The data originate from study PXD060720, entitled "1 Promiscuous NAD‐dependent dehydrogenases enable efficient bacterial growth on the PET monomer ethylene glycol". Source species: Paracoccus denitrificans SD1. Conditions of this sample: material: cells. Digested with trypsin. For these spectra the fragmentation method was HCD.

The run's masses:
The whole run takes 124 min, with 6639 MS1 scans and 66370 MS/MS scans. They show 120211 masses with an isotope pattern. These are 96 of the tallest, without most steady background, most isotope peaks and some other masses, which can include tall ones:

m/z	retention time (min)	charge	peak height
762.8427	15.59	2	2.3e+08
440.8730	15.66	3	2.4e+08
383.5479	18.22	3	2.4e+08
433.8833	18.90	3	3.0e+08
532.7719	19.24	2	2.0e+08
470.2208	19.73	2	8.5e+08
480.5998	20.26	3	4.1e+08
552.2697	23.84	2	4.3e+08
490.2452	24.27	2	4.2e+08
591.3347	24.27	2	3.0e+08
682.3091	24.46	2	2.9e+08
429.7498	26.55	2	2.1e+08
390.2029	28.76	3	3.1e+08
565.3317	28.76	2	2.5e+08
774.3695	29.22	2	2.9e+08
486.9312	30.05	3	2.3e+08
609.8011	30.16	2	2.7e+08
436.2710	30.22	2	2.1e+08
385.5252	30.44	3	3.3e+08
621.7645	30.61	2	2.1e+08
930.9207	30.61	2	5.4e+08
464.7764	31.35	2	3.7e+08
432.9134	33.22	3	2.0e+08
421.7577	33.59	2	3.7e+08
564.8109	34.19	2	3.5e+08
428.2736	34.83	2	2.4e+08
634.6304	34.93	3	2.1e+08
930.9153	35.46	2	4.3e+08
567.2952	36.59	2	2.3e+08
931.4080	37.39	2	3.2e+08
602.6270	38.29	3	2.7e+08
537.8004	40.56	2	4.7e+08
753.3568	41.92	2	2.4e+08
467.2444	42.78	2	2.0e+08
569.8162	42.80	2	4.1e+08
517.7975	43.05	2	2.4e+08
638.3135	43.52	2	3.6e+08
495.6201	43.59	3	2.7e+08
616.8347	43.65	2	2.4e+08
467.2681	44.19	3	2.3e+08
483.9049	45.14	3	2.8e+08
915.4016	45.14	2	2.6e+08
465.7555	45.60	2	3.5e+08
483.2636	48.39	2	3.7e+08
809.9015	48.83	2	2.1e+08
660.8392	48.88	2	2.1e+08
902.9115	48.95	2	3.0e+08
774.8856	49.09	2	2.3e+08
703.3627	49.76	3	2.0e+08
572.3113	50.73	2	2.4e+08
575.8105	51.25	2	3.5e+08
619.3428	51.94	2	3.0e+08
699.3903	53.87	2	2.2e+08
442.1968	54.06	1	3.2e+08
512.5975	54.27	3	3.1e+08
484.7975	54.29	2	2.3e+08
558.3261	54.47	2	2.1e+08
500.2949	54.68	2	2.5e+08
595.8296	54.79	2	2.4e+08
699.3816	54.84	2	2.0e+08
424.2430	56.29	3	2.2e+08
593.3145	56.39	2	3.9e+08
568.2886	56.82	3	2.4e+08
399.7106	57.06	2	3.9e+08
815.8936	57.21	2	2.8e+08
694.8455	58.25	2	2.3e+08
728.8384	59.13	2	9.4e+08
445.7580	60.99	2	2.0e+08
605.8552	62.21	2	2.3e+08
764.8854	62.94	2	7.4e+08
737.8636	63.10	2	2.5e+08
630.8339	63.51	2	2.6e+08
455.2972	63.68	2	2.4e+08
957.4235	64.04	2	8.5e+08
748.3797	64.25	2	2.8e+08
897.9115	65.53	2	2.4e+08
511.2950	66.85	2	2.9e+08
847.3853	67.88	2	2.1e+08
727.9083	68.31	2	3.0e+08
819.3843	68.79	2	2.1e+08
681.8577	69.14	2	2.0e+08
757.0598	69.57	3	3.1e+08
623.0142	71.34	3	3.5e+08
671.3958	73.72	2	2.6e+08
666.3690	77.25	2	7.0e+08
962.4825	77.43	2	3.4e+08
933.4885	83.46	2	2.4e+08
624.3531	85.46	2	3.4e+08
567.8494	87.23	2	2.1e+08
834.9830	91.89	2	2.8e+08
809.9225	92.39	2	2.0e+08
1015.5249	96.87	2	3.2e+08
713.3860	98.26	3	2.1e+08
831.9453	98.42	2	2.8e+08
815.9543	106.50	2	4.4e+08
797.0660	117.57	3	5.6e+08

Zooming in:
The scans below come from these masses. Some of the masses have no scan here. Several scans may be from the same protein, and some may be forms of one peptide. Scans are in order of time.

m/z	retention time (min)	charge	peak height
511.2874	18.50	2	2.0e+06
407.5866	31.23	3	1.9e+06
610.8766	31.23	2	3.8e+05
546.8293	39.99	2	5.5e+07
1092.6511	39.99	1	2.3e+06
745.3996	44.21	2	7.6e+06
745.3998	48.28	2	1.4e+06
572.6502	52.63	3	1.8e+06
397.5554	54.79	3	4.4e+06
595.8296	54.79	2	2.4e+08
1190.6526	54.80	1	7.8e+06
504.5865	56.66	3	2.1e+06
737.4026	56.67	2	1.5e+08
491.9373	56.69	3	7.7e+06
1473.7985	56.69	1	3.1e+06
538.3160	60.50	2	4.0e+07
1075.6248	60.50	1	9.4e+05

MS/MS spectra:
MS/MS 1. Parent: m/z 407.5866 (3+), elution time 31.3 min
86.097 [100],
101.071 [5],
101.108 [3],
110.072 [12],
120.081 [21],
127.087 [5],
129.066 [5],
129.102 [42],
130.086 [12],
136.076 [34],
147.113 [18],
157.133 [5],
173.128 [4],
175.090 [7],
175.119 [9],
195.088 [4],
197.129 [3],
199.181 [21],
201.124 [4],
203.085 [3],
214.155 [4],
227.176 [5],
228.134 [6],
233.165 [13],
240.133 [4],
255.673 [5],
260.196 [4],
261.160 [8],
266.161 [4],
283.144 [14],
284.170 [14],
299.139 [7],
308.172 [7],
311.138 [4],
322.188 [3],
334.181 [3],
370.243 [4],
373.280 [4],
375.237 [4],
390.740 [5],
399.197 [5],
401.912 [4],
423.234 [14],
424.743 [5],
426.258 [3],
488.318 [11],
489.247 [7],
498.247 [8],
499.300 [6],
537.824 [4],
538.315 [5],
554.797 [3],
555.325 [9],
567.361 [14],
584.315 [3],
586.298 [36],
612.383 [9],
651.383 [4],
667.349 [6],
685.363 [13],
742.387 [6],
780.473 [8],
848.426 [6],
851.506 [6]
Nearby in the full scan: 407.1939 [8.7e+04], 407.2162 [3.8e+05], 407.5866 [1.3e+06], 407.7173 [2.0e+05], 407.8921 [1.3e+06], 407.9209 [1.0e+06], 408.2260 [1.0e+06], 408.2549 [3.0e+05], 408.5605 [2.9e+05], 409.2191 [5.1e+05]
Peak annotations: imm L/I = 86.097, y1-H2O = 129.102, b2-H2O^2 = 120.081, y1 = 147.113, y5 = 567.361, imm H = 110.072, y1-NH3 = 130.086, b6 = 555.325, y8 = 780.473, internal GHL = 308.172, y9 = 851.506, y4^2 = 255.673, imm Q = 101.071, b9^2 = 424.743, y11-NH3^2 = 538.315, y8^2 = 390.740, y3 = 373.280, b11^2 = 537.824, precursor-NH3^3 = 401.912, b2-NH3 = 240.133, y2 = 260.196, b3 = 370.243, a1 = 101.108, y9^2 = 426.258
First choice: KQLAGGVGHLLK
Confidence: 0.99
Competing matches: none found

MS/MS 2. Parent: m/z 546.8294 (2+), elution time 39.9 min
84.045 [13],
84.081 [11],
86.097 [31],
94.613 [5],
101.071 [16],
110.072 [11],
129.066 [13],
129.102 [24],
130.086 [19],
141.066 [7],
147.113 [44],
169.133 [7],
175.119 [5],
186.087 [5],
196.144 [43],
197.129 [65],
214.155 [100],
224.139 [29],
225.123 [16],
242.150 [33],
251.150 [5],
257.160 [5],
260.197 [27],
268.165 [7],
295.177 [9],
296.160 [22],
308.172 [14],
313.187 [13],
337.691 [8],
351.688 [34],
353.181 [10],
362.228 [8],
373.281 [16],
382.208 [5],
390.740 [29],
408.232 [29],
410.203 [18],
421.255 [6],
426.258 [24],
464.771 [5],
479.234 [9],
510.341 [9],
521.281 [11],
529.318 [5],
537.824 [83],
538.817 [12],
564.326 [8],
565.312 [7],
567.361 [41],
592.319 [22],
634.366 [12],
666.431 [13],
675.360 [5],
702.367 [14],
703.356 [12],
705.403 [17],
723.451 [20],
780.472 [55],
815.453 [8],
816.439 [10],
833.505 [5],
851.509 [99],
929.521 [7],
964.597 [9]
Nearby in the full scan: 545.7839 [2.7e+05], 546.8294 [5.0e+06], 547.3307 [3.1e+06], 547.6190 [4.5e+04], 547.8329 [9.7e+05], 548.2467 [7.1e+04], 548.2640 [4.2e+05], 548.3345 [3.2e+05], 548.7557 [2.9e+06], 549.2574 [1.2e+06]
Against scan 1, the neutral mass is about 128.09 Da lighter. The peaks in common include that scan's y1, y2, y3, y5, y8, y8^2, y9 and y9^2. Moved by the same mass: scan 1's b3 to 242.150 (b2 here).
Peak annotations: a2 = 214.155, y9 = 851.509, precursor-H2O^2 = 537.824, y8 = 780.472, y1 = 147.113, y5 = 567.361, b8-H2O^2 = 351.688, b2 = 242.150, imm L/I = 86.097, y8^2 = 390.740, b2-H2O = 224.139, b9-H2O^2 = 408.232, y2 = 260.197, y1-H2O = 129.102, y9^2 = 426.258, b3-NH3 = 296.160, y7 = 723.451, y1-NH3 = 130.086, b5-NH3 = 410.203, a1 = 101.071, y3 = 373.281, b2-NH3 = 225.123, internal GHL = 308.172, b8-H2O = 702.367, imm Q-NH3 = 84.045, internal AG = 129.066, y6 = 666.431, b3 = 313.187, b8-NH3 = 703.356, imm H = 110.072, imm K-NH3 = 84.081, b4-NH3 = 353.181, b9-NH3 = 816.439, b3-H2O = 295.177, y4 = 510.341, y10 = 964.597, y7^2 = 362.228, b9-H2O = 815.453, b7-H2O = 565.312, b10-NH3 = 929.521, internal GHLL = 421.255, b10-H2O^2 = 464.771, internal HL = 251.150, internal AGG = 186.087
First choice: QLAGGVGHLLK
Confidence: 0.99
Competing matches: none found

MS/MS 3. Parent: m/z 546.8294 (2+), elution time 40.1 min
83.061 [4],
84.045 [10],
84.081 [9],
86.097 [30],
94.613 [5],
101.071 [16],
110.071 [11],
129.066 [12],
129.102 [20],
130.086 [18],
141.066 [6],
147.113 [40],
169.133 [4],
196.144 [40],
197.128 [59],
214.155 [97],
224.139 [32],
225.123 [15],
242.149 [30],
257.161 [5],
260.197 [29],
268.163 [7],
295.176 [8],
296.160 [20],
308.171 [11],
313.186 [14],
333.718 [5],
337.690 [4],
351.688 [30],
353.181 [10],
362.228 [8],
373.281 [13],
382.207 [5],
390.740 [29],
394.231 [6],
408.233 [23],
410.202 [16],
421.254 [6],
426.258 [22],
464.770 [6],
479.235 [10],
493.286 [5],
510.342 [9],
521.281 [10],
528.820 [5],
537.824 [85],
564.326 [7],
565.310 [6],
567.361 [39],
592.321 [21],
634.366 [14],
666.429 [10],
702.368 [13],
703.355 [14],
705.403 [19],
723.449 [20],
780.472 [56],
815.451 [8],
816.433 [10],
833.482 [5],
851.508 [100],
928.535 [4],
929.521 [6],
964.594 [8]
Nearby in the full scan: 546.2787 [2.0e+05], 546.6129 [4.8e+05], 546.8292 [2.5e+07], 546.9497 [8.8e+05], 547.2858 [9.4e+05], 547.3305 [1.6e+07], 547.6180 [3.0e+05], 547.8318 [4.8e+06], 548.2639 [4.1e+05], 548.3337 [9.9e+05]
Same precursor as scan 2 and at about the same time. Recurring here: scan 2's y6, y7, y7^2, y8, y8^2, y9, y9^2 and y10.
Peak annotations: y9 = 851.508, a2 = 214.155, precursor-H2O^2 = 537.824, y8 = 780.472, y1 = 147.113, y5 = 567.361, b2-H2O = 224.139, b8-H2O^2 = 351.688, b2 = 242.149, imm L/I = 86.097, y8^2 = 390.740, y2 = 260.197, b9-H2O^2 = 408.233, y9^2 = 426.258, b3-NH3 = 296.160, y7 = 723.449, y1-H2O = 129.102, y1-NH3 = 130.086, b5-NH3 = 410.202, a1 = 101.071, b2-NH3 = 225.123, b8-NH3 = 703.355, b3 = 313.186, b8-H2O = 702.368, y3 = 373.281, internal AG = 129.066, imm H = 110.071, internal GHL = 308.171, b4-NH3 = 353.181, b9-NH3 = 816.433, imm Q-NH3 = 84.045, y6 = 666.429, imm K-NH3 = 84.081, y4 = 510.342, y7^2 = 362.228, b3-H2O = 295.176, y10 = 964.594, b9-H2O = 815.451, b7-H2O = 565.310, b10-H2O^2 = 464.770, internal GHLL = 421.254, b10-NH3 = 929.521, y6^2 = 333.718, b10-H2O = 928.535
First choice: QLAGGVGHLLK
Confidence: 0.99
Competing matches: none found

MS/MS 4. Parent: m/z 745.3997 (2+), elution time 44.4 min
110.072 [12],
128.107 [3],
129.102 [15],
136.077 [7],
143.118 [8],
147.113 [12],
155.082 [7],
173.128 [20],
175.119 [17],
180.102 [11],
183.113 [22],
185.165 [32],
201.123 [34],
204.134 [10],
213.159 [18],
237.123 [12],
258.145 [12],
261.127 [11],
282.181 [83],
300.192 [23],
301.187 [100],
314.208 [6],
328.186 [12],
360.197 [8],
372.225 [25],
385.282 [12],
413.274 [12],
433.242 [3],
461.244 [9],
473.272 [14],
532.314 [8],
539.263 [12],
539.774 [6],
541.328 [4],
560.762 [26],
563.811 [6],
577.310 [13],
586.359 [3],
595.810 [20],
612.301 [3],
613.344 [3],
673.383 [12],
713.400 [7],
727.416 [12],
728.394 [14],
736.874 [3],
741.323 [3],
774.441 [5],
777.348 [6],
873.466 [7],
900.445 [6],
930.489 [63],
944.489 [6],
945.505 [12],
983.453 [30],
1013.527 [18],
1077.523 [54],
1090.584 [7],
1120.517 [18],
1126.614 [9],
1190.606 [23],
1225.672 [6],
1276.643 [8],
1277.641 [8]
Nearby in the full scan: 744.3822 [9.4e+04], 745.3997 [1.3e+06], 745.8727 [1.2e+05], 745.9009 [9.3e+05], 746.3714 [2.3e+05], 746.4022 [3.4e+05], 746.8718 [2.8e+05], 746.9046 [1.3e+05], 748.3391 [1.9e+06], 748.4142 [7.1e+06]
Peak annotations: y3 = 301.187, b3-H2O = 282.181, y10 = 930.489, y11 = 1077.523, b2 = 201.123, internal VI-CO = 185.165, y4 = 372.225, y12 = 1190.606, b3 = 300.192, b2-H2O = 183.113, y12^2 = 595.810, a2 = 173.128, y11-CH4SO = 1013.527, internal VI = 213.159, y1-H2O = 129.102, y5 = 473.272, y7 = 673.383, y11^2 = 539.263, y1 = 147.113, a4 = 385.282, b4 = 413.274, internal IM(ox) = 261.127, y2 = 204.134, y12-CH4SO = 1126.614, internal TVIM(ox) = 461.244, internal VIM(ox) = 360.197, y9 = 873.466, precursor-CH4SO^2 = 713.400, internal PG = 155.082, internal TVI = 314.208, y13-CH4SO = 1225.672, y12-CH4SO^2 = 563.811, y6 = 586.359
First choice: VTVIM(ox)GEASLTAPGK
Confidence: 0.99
Competing matches: none found
Probably co-isolated: GVTLHGAYDFGPTR [z=2] - y1 = 175.119, b3 = 258.145, y5 = 577.310, y9 = 983.453, y10 = 1120.517

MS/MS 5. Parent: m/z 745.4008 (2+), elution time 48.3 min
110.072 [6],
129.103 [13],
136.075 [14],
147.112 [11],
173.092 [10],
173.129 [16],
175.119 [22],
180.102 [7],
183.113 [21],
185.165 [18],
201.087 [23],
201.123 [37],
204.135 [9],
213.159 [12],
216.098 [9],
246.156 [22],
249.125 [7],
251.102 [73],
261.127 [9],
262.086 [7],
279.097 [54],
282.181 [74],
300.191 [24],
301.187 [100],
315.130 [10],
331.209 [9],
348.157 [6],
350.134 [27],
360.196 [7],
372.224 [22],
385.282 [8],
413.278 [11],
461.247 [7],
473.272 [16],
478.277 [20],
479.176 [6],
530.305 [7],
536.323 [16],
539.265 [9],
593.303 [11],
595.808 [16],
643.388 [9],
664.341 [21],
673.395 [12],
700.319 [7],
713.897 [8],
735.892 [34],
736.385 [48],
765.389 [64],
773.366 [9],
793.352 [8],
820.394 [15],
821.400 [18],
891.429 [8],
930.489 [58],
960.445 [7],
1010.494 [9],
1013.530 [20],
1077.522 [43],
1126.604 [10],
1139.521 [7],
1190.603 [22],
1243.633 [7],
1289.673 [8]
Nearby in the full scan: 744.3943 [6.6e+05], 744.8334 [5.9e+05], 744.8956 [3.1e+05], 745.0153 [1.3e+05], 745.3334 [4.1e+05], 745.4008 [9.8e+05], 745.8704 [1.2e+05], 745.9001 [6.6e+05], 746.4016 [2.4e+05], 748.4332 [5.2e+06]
The same precursor as scan 4, but 4 min later. Shared peaks include scan 4's y3, y4, y5, y10, y11, y11^2, y12 and y12^2.
Peak annotations: y3 = 301.187, b3-H2O = 282.181, y10 = 930.489, y11 = 1077.522, b2 = 201.123, b3 = 300.191, internal EA = 201.087, y12 = 1190.603, y4 = 372.224, b2-H2O = 183.113, y11-CH4SO = 1013.530, internal VI-CO = 185.165, y5 = 473.272, y12^2 = 595.808, a2 = 173.129, y1-H2O = 129.103, internal VI = 213.159, y1 = 147.112, b4 = 413.278, y12-CH4SO = 1126.604, internal TA = 173.092, y11^2 = 539.265, y2 = 204.135, internal IM(ox) = 261.127, a4 = 385.282, y13 = 1289.673, internal VIM(ox) = 360.196
First choice: VTVIM(ox)GEASLTAPGK
Confidence: 0.99
Competing matches: none found

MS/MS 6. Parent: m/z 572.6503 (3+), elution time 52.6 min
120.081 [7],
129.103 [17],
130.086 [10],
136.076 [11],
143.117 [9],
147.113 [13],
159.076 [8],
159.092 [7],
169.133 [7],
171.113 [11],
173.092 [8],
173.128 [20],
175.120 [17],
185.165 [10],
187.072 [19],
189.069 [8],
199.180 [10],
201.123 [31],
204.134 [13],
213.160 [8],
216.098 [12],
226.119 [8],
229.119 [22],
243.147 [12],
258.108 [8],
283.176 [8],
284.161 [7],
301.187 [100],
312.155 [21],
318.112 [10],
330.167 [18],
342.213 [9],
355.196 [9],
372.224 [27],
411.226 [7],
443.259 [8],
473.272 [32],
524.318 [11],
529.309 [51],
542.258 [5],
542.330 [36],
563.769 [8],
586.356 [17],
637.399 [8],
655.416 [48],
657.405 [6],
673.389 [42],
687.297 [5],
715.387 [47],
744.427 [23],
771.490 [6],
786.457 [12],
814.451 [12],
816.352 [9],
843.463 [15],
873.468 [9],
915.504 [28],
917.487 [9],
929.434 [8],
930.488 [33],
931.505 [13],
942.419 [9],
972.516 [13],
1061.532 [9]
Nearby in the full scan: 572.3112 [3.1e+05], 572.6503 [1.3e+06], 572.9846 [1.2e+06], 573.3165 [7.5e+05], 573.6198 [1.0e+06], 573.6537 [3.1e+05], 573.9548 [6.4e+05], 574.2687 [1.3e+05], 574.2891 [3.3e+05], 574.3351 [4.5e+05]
Against scan 5, the neutral mass is about 226.14 Da heavier. Recurring here: scan 5's y1, y2, y3, y4, y5 and y10.
Peak annotations: y3 = 301.187, b6 = 655.416, y7 = 673.389, b5 = 542.330, y10 = 930.488, y5 = 473.272, internal VT = 201.123, y4 = 372.224, y8 = 744.427, internal VT-CO = 173.128, internal GE = 187.072, y1-H2O = 129.103, y6 = 586.356, y1 = 147.113, b9 = 972.516, y2 = 204.134, b7 = 786.457, b2 = 243.147, b5-H2O = 524.318, internal VI-CO = 185.165, internal MGE = 318.112, y1-NH3 = 130.086, y9 = 873.468, b3 = 342.213, y4-NH3 = 355.196, y11 = 1061.532, b2-NH3 = 226.119, y3-H2O = 283.176, internal GEA = 258.108, internal AS = 159.076, internal MG = 189.069, internal VI = 213.160, b4 = 443.259, internal TA = 173.092, b6-H2O = 637.399, y3-NH3 = 284.161
First choice: NKVTVIMGEASLTAPGK
Confidence: 0.99
Competing matches: none found

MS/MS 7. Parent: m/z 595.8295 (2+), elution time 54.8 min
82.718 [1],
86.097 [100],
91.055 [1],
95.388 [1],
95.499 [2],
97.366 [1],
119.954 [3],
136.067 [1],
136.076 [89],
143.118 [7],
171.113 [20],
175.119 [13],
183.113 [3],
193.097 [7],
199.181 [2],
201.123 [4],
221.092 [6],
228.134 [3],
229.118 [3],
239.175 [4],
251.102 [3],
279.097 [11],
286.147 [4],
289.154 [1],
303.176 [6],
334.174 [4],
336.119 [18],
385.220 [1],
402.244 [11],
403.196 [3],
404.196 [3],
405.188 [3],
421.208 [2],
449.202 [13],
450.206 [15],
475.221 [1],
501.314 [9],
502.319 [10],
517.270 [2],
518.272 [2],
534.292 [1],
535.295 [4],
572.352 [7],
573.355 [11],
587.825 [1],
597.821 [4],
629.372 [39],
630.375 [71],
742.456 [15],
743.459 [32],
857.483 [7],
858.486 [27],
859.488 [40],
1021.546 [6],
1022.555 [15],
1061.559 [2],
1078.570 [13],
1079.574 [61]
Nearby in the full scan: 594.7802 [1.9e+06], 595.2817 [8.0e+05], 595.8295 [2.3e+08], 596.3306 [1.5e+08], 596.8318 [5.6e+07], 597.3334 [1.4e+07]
Peak annotations: imm L/I = 86.097, imm Y = 136.076, y6 = 629.372, b2 = 171.113, internal GYD = 336.119, y7 = 742.456, y1 = 175.119, b4 = 449.202, y3 = 402.244, internal YD = 279.097, y4 = 501.314, y8 = 857.483, y5 = 572.352, a2 = 143.118, internal GY-CO = 193.097, y2 = 303.176, internal GY = 221.092, y2-NH3 = 286.147, b3 = 334.174, internal DL-CO = 201.123, internal VQ = 228.134, internal YD-CO = 251.102, internal DL = 229.118, a4 = 421.208, y3-NH3 = 385.220
First choice: IGYDLGAVVQR
Confidence: 0.99
Competing matches: none found

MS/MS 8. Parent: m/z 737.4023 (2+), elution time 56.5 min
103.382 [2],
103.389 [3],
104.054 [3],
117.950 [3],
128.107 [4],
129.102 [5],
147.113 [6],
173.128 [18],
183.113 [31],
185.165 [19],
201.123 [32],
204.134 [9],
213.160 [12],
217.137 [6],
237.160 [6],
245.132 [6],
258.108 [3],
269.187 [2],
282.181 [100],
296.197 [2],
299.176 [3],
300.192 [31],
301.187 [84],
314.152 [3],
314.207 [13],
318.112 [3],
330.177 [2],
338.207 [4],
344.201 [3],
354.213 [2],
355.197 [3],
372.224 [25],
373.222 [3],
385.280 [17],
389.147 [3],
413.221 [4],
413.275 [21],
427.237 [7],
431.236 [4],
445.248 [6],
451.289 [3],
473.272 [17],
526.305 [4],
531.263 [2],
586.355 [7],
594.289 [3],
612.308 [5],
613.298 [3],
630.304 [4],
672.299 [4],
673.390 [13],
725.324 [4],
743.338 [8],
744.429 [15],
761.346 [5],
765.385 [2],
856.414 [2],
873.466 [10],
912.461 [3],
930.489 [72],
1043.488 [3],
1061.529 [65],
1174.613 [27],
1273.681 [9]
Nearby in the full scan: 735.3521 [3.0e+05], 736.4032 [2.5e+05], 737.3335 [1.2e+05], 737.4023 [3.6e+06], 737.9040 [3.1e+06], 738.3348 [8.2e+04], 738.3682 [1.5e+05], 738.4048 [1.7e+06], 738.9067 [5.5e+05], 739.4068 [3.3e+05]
Relative to scan 4, this peptide measures about 15.99 Da lighter. Recurring here: scan 4's y2, y3, y4, y5, y6, y7, y9 and y10. Moved by the same mass, divided by the ion's charge: scan 4's y11 to 1061.529, y11^2 to 531.263, y12 to 1174.613.
Peak annotations: b3-H2O = 282.181, y3 = 301.187, y10 = 930.489, y11 = 1061.529, b2 = 201.123, b3 = 300.192, b2-H2O = 183.113, y12 = 1174.613, y4 = 372.224, b4 = 413.275, internal VI-CO = 185.165, a2 = 173.128, y5 = 473.272, a4 = 385.280, y8 = 744.429, y7 = 673.390, internal TVI = 314.207, internal VI = 213.160, y9 = 873.466, y2 = 204.134, y13 = 1273.681, y6 = 586.355, internal IM-CO = 217.137, y1 = 147.113, internal TVIM = 445.248, internal IM = 245.132, y1-H2O = 129.102, b5-H2O = 526.305, y4-NH3 = 355.197, internal VIM = 344.201, internal MGEA = 389.147, internal MGE = 318.112, imm M = 104.054, internal GEA = 258.108, internal TVI-H2O = 296.197, y4-H2O = 354.213, y11^2 = 531.263
First choice: VTVIMGEASLTAPGK
Confidence: 0.99
Competing matches: none found

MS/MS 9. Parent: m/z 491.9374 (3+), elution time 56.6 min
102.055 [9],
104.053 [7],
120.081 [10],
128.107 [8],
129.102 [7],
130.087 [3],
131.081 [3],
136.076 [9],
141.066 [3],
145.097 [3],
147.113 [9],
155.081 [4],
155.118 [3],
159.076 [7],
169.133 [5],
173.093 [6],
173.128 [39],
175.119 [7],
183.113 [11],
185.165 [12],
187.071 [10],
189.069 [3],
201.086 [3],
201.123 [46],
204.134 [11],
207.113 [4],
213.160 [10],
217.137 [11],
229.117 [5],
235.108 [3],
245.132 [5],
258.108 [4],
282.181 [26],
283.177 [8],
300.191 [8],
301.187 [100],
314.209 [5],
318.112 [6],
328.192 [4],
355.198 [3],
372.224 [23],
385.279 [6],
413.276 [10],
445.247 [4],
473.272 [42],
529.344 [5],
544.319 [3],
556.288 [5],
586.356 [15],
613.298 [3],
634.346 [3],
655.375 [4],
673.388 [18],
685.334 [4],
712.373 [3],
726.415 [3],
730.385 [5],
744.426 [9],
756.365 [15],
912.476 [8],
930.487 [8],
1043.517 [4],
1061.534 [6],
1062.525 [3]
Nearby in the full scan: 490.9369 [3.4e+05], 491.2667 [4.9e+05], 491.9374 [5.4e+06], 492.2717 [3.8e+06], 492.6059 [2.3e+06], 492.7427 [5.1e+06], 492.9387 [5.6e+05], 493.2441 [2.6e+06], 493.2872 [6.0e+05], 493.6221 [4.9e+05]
The same neutral mass as scan 8, at another charge and at about the same time. Shared peaks include that scan's y3, y4, y5, y6, y7, y8, y10 and y11.
Peak annotations: y3 = 301.187, b2 = 201.123, y5 = 473.272, a2 = 173.128, b3-H2O = 282.181, y4 = 372.224, y7 = 673.388, y6 = 586.356, internal VI-CO = 185.165, internal IM-CO = 217.137, b2-H2O = 183.113, y2 = 204.134, internal VI = 213.160, internal GE = 187.071, b4 = 413.276, y8 = 744.426, y1 = 147.113, imm E = 102.055, b3 = 300.191, y10 = 930.487, y3-H2O = 283.177, y10-H2O = 912.476, y1-H2O = 129.102, internal AS = 159.076, imm M = 104.053, internal MGE = 318.112, internal TA = 173.093, y11 = 1061.534, a4 = 385.279, internal TVI = 314.209, internal IM = 245.132, b7 = 730.385, y7-H2O = 655.375, y7-H2O^2 = 328.192, internal PG = 155.081, y11-H2O = 1043.517, internal GEA = 258.108, internal TVIM = 445.247, internal AS-H2O = 141.066, internal MG = 189.069, b5 = 544.319, y1-NH3 = 130.087, internal AS-CO = 131.081, b7-H2O = 712.373, internal EA = 201.086, y8-H2O = 726.415, internal TA-CO = 145.097, y4-NH3 = 355.198
First choice: VTVIMGEASLTAPGK
Confidence: 0.99
Competing matches: none found

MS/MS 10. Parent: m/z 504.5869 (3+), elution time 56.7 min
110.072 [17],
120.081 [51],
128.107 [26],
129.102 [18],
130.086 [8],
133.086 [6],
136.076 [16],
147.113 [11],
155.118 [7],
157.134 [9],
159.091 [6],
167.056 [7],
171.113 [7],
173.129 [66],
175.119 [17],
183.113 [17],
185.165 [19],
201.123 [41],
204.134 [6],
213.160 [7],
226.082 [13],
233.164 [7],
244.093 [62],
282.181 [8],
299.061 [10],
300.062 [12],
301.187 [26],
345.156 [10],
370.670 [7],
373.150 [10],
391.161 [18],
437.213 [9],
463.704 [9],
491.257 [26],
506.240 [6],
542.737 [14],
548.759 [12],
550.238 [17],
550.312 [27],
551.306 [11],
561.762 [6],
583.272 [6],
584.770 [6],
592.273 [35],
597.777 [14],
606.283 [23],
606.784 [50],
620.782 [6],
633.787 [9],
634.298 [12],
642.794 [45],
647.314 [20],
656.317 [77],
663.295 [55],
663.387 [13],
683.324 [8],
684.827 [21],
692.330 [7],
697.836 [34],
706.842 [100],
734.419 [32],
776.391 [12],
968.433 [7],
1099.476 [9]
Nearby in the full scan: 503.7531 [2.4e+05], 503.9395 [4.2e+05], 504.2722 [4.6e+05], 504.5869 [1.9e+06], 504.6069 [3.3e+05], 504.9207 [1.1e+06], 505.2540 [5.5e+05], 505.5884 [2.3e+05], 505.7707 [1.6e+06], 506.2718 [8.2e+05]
Against scan 9, the neutral mass is about 37.95 Da heavier. Shared peaks include scan 9's b2, y1, y2 and y3. Moved by the same mass: scan 9's y10 to 968.433, y11 to 1099.476.
Peak annotations: y14^2 = 706.842, y13^2 = 656.317, a2 = 173.129, y12^2 = 606.784, b2 = 201.123, y14-H2O^2 = 697.836, y3 = 301.187, y13-H2O^2 = 647.314, y1-H2O = 129.102, y11^2 = 550.238, b2-H2O = 183.113, y12-H2O^2 = 597.777, y1 = 147.113, y11 = 1099.476, y1-NH3 = 130.086, b3-H2O = 282.181, y10 = 968.433, y2 = 204.134
First choice: VTVIMGEASLTAPGK plus a calcium ion in place of two protons (+37.947 Da), site not determined
Confidence: 0.90
Competing matches: none found

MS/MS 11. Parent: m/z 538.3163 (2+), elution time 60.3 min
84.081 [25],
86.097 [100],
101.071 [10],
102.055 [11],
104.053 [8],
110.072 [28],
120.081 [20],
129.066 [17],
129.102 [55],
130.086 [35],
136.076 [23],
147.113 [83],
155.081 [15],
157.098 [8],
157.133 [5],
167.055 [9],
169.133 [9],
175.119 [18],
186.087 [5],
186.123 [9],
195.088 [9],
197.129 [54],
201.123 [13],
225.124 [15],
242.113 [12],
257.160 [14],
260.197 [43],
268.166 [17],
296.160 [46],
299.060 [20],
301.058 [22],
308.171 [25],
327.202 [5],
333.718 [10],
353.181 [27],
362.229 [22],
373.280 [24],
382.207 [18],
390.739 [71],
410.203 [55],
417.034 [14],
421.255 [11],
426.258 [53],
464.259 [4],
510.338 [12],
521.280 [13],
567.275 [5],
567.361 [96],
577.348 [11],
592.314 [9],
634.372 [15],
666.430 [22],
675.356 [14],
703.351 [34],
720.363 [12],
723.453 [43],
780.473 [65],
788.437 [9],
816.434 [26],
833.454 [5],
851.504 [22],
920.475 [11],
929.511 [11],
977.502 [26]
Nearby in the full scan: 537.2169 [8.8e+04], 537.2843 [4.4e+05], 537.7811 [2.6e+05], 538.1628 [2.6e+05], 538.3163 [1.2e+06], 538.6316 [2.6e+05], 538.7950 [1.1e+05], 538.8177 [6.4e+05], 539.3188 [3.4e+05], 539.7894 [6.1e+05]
Relative to scan 2, this peptide measures about 17.03 Da lighter. Shared peaks include that scan's y5, y6, y7, y7^2, y8, y8^2, y9 and y9^2. Moved by the same mass: scan 2's b2 to 225.124, b3 to 296.160.
Peak annotations: imm L/I = 86.097, y5 = 567.361, y1 = 147.113, y8^2 = 390.739, y8 = 780.473, y1-H2O = 129.102, b5 = 410.203, a2 = 197.129, y9^2 = 426.258, b3 = 296.160, y7 = 723.453, y2 = 260.197, y1-NH3 = 130.086, b8 = 703.351, imm H = 110.072, b4 = 353.181, b9 = 816.434, imm K-NH3 = 84.081, internal GHL = 308.171, y3 = 373.280, y7^2 = 362.229, y9 = 851.504, y6 = 666.430, a5 = 382.207, internal AG = 129.066, a3 = 268.166, b2 = 225.124, a8 = 675.356, y4 = 510.338, internal GHLL = 421.255, y6^2 = 333.718, imm Q = 101.071, a9 = 788.437, internal GH = 195.088, internal GV = 157.098, internal AGG = 186.087
First choice: (pyro)-QLAGGVGHLLK
Confidence: 0.99
Competing matches: none found

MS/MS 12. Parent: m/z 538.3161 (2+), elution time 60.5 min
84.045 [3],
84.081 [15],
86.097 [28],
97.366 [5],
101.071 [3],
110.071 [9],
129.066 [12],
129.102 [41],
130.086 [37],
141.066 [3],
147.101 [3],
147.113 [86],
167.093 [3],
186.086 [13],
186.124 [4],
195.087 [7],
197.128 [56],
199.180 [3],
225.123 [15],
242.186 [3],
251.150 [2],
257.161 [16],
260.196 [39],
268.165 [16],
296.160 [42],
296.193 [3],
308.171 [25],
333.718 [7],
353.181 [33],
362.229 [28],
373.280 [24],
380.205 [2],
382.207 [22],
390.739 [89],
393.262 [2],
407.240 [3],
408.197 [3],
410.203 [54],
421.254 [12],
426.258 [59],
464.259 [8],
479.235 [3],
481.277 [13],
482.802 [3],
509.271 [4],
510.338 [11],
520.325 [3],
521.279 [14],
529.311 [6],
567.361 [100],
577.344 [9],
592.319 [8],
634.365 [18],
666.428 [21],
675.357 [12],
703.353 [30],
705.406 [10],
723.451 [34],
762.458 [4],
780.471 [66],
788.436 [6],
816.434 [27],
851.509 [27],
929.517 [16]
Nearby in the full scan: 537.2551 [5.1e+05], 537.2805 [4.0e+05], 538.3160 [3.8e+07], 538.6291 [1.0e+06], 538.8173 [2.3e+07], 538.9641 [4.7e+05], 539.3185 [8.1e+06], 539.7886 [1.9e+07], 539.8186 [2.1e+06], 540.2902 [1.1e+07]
Same precursor as scan 11 and at about the same time. Shared peaks include that scan's y6, y6^2, y7, y7^2, y8, y8^2, y9 and y9^2.
Peak annotations: y5 = 567.361, y8^2 = 390.739, y1 = 147.113, y8 = 780.471, y9^2 = 426.258, a2 = 197.128, b5 = 410.203, b3 = 296.160, y1-H2O = 129.102, y2 = 260.196, y1-NH3 = 130.086, y7 = 723.451, b4 = 353.181, b8 = 703.353, imm L/I = 86.097, y7^2 = 362.229, b9 = 816.434, y9 = 851.509, internal GHL = 308.171, y3 = 373.280, a5 = 382.207, y6 = 666.428, a3 = 268.165, b10 = 929.517, imm K-NH3 = 84.081, b2 = 225.123, internal AGG = 186.086, a6 = 481.277, internal AG = 129.066, internal GHLL = 421.254, a8 = 675.357, y4 = 510.338, imm H = 110.071, y6^2 = 333.718, internal GH = 195.087, precursor-H2O^2 = 529.311, a9 = 788.436, b6 = 509.271, internal GH-CO = 167.093, y10^2 = 482.802, internal VGHL = 407.240, imm Q = 101.071, a1 = 84.045, y2-H2O = 242.186, internal HL = 251.150
First choice: (pyro)-QLAGGVGHLLK
Confidence: 0.99
Competing matches: none found

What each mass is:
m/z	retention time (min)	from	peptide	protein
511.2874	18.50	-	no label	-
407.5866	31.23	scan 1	KQLAGGVGHLLK	Dihydrolipoyl dehydrogenase (A1AZM9)
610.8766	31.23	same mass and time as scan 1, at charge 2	KQLAGGVGHLLK	Dihydrolipoyl dehydrogenase (A1AZM9)
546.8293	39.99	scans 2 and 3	QLAGGVGHLLK	Dihydrolipoyl dehydrogenase (A1AZM9)
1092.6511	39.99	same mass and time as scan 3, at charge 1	QLAGGVGHLLK	Dihydrolipoyl dehydrogenase (A1AZM9)
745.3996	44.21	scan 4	VTVIM(ox)GEASLTAPGK	Dihydrolipoyl dehydrogenase (A1AZM9)
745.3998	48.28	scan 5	VTVIM(ox)GEASLTAPGK	Dihydrolipoyl dehydrogenase (A1AZM9)
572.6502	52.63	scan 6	NKVTVIMGEASLTAPGK	Dihydrolipoyl dehydrogenase (A1AZM9)
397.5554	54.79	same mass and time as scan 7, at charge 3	IGYDLGAVVQR	Dihydrolipoyl dehydrogenase (A1AZM9)
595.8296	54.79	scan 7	IGYDLGAVVQR	Dihydrolipoyl dehydrogenase (A1AZM9)
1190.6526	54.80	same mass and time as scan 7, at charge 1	IGYDLGAVVQR	Dihydrolipoyl dehydrogenase (A1AZM9)
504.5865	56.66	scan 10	VTVIMGEASLTAPGK and a calcium ion in place of two protons (+37.947 Da), position not fixed by the fragments	Dihydrolipoyl dehydrogenase (A1AZM9)
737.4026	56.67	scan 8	VTVIMGEASLTAPGK	Dihydrolipoyl dehydrogenase (A1AZM9)
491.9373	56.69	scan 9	VTVIMGEASLTAPGK	Dihydrolipoyl dehydrogenase (A1AZM9)
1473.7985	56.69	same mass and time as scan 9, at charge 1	VTVIMGEASLTAPGK	Dihydrolipoyl dehydrogenase (A1AZM9)
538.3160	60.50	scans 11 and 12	(pyro)-QLAGGVGHLLK	Dihydrolipoyl dehydrogenase (A1AZM9)
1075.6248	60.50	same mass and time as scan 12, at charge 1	(pyro)-QLAGGVGHLLK	Dihydrolipoyl dehydrogenase (A1AZM9)

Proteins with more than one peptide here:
- Scans 1, 2, 3, 4, 5, 6, 7, 8, 9, 10, 11 and 12: 5 peptides of Dihydrolipoyl dehydrogenase (Pden_0611, A1AZM9). These scans cover residues 76-86, 92-103 and 105-121 of its 463 residues.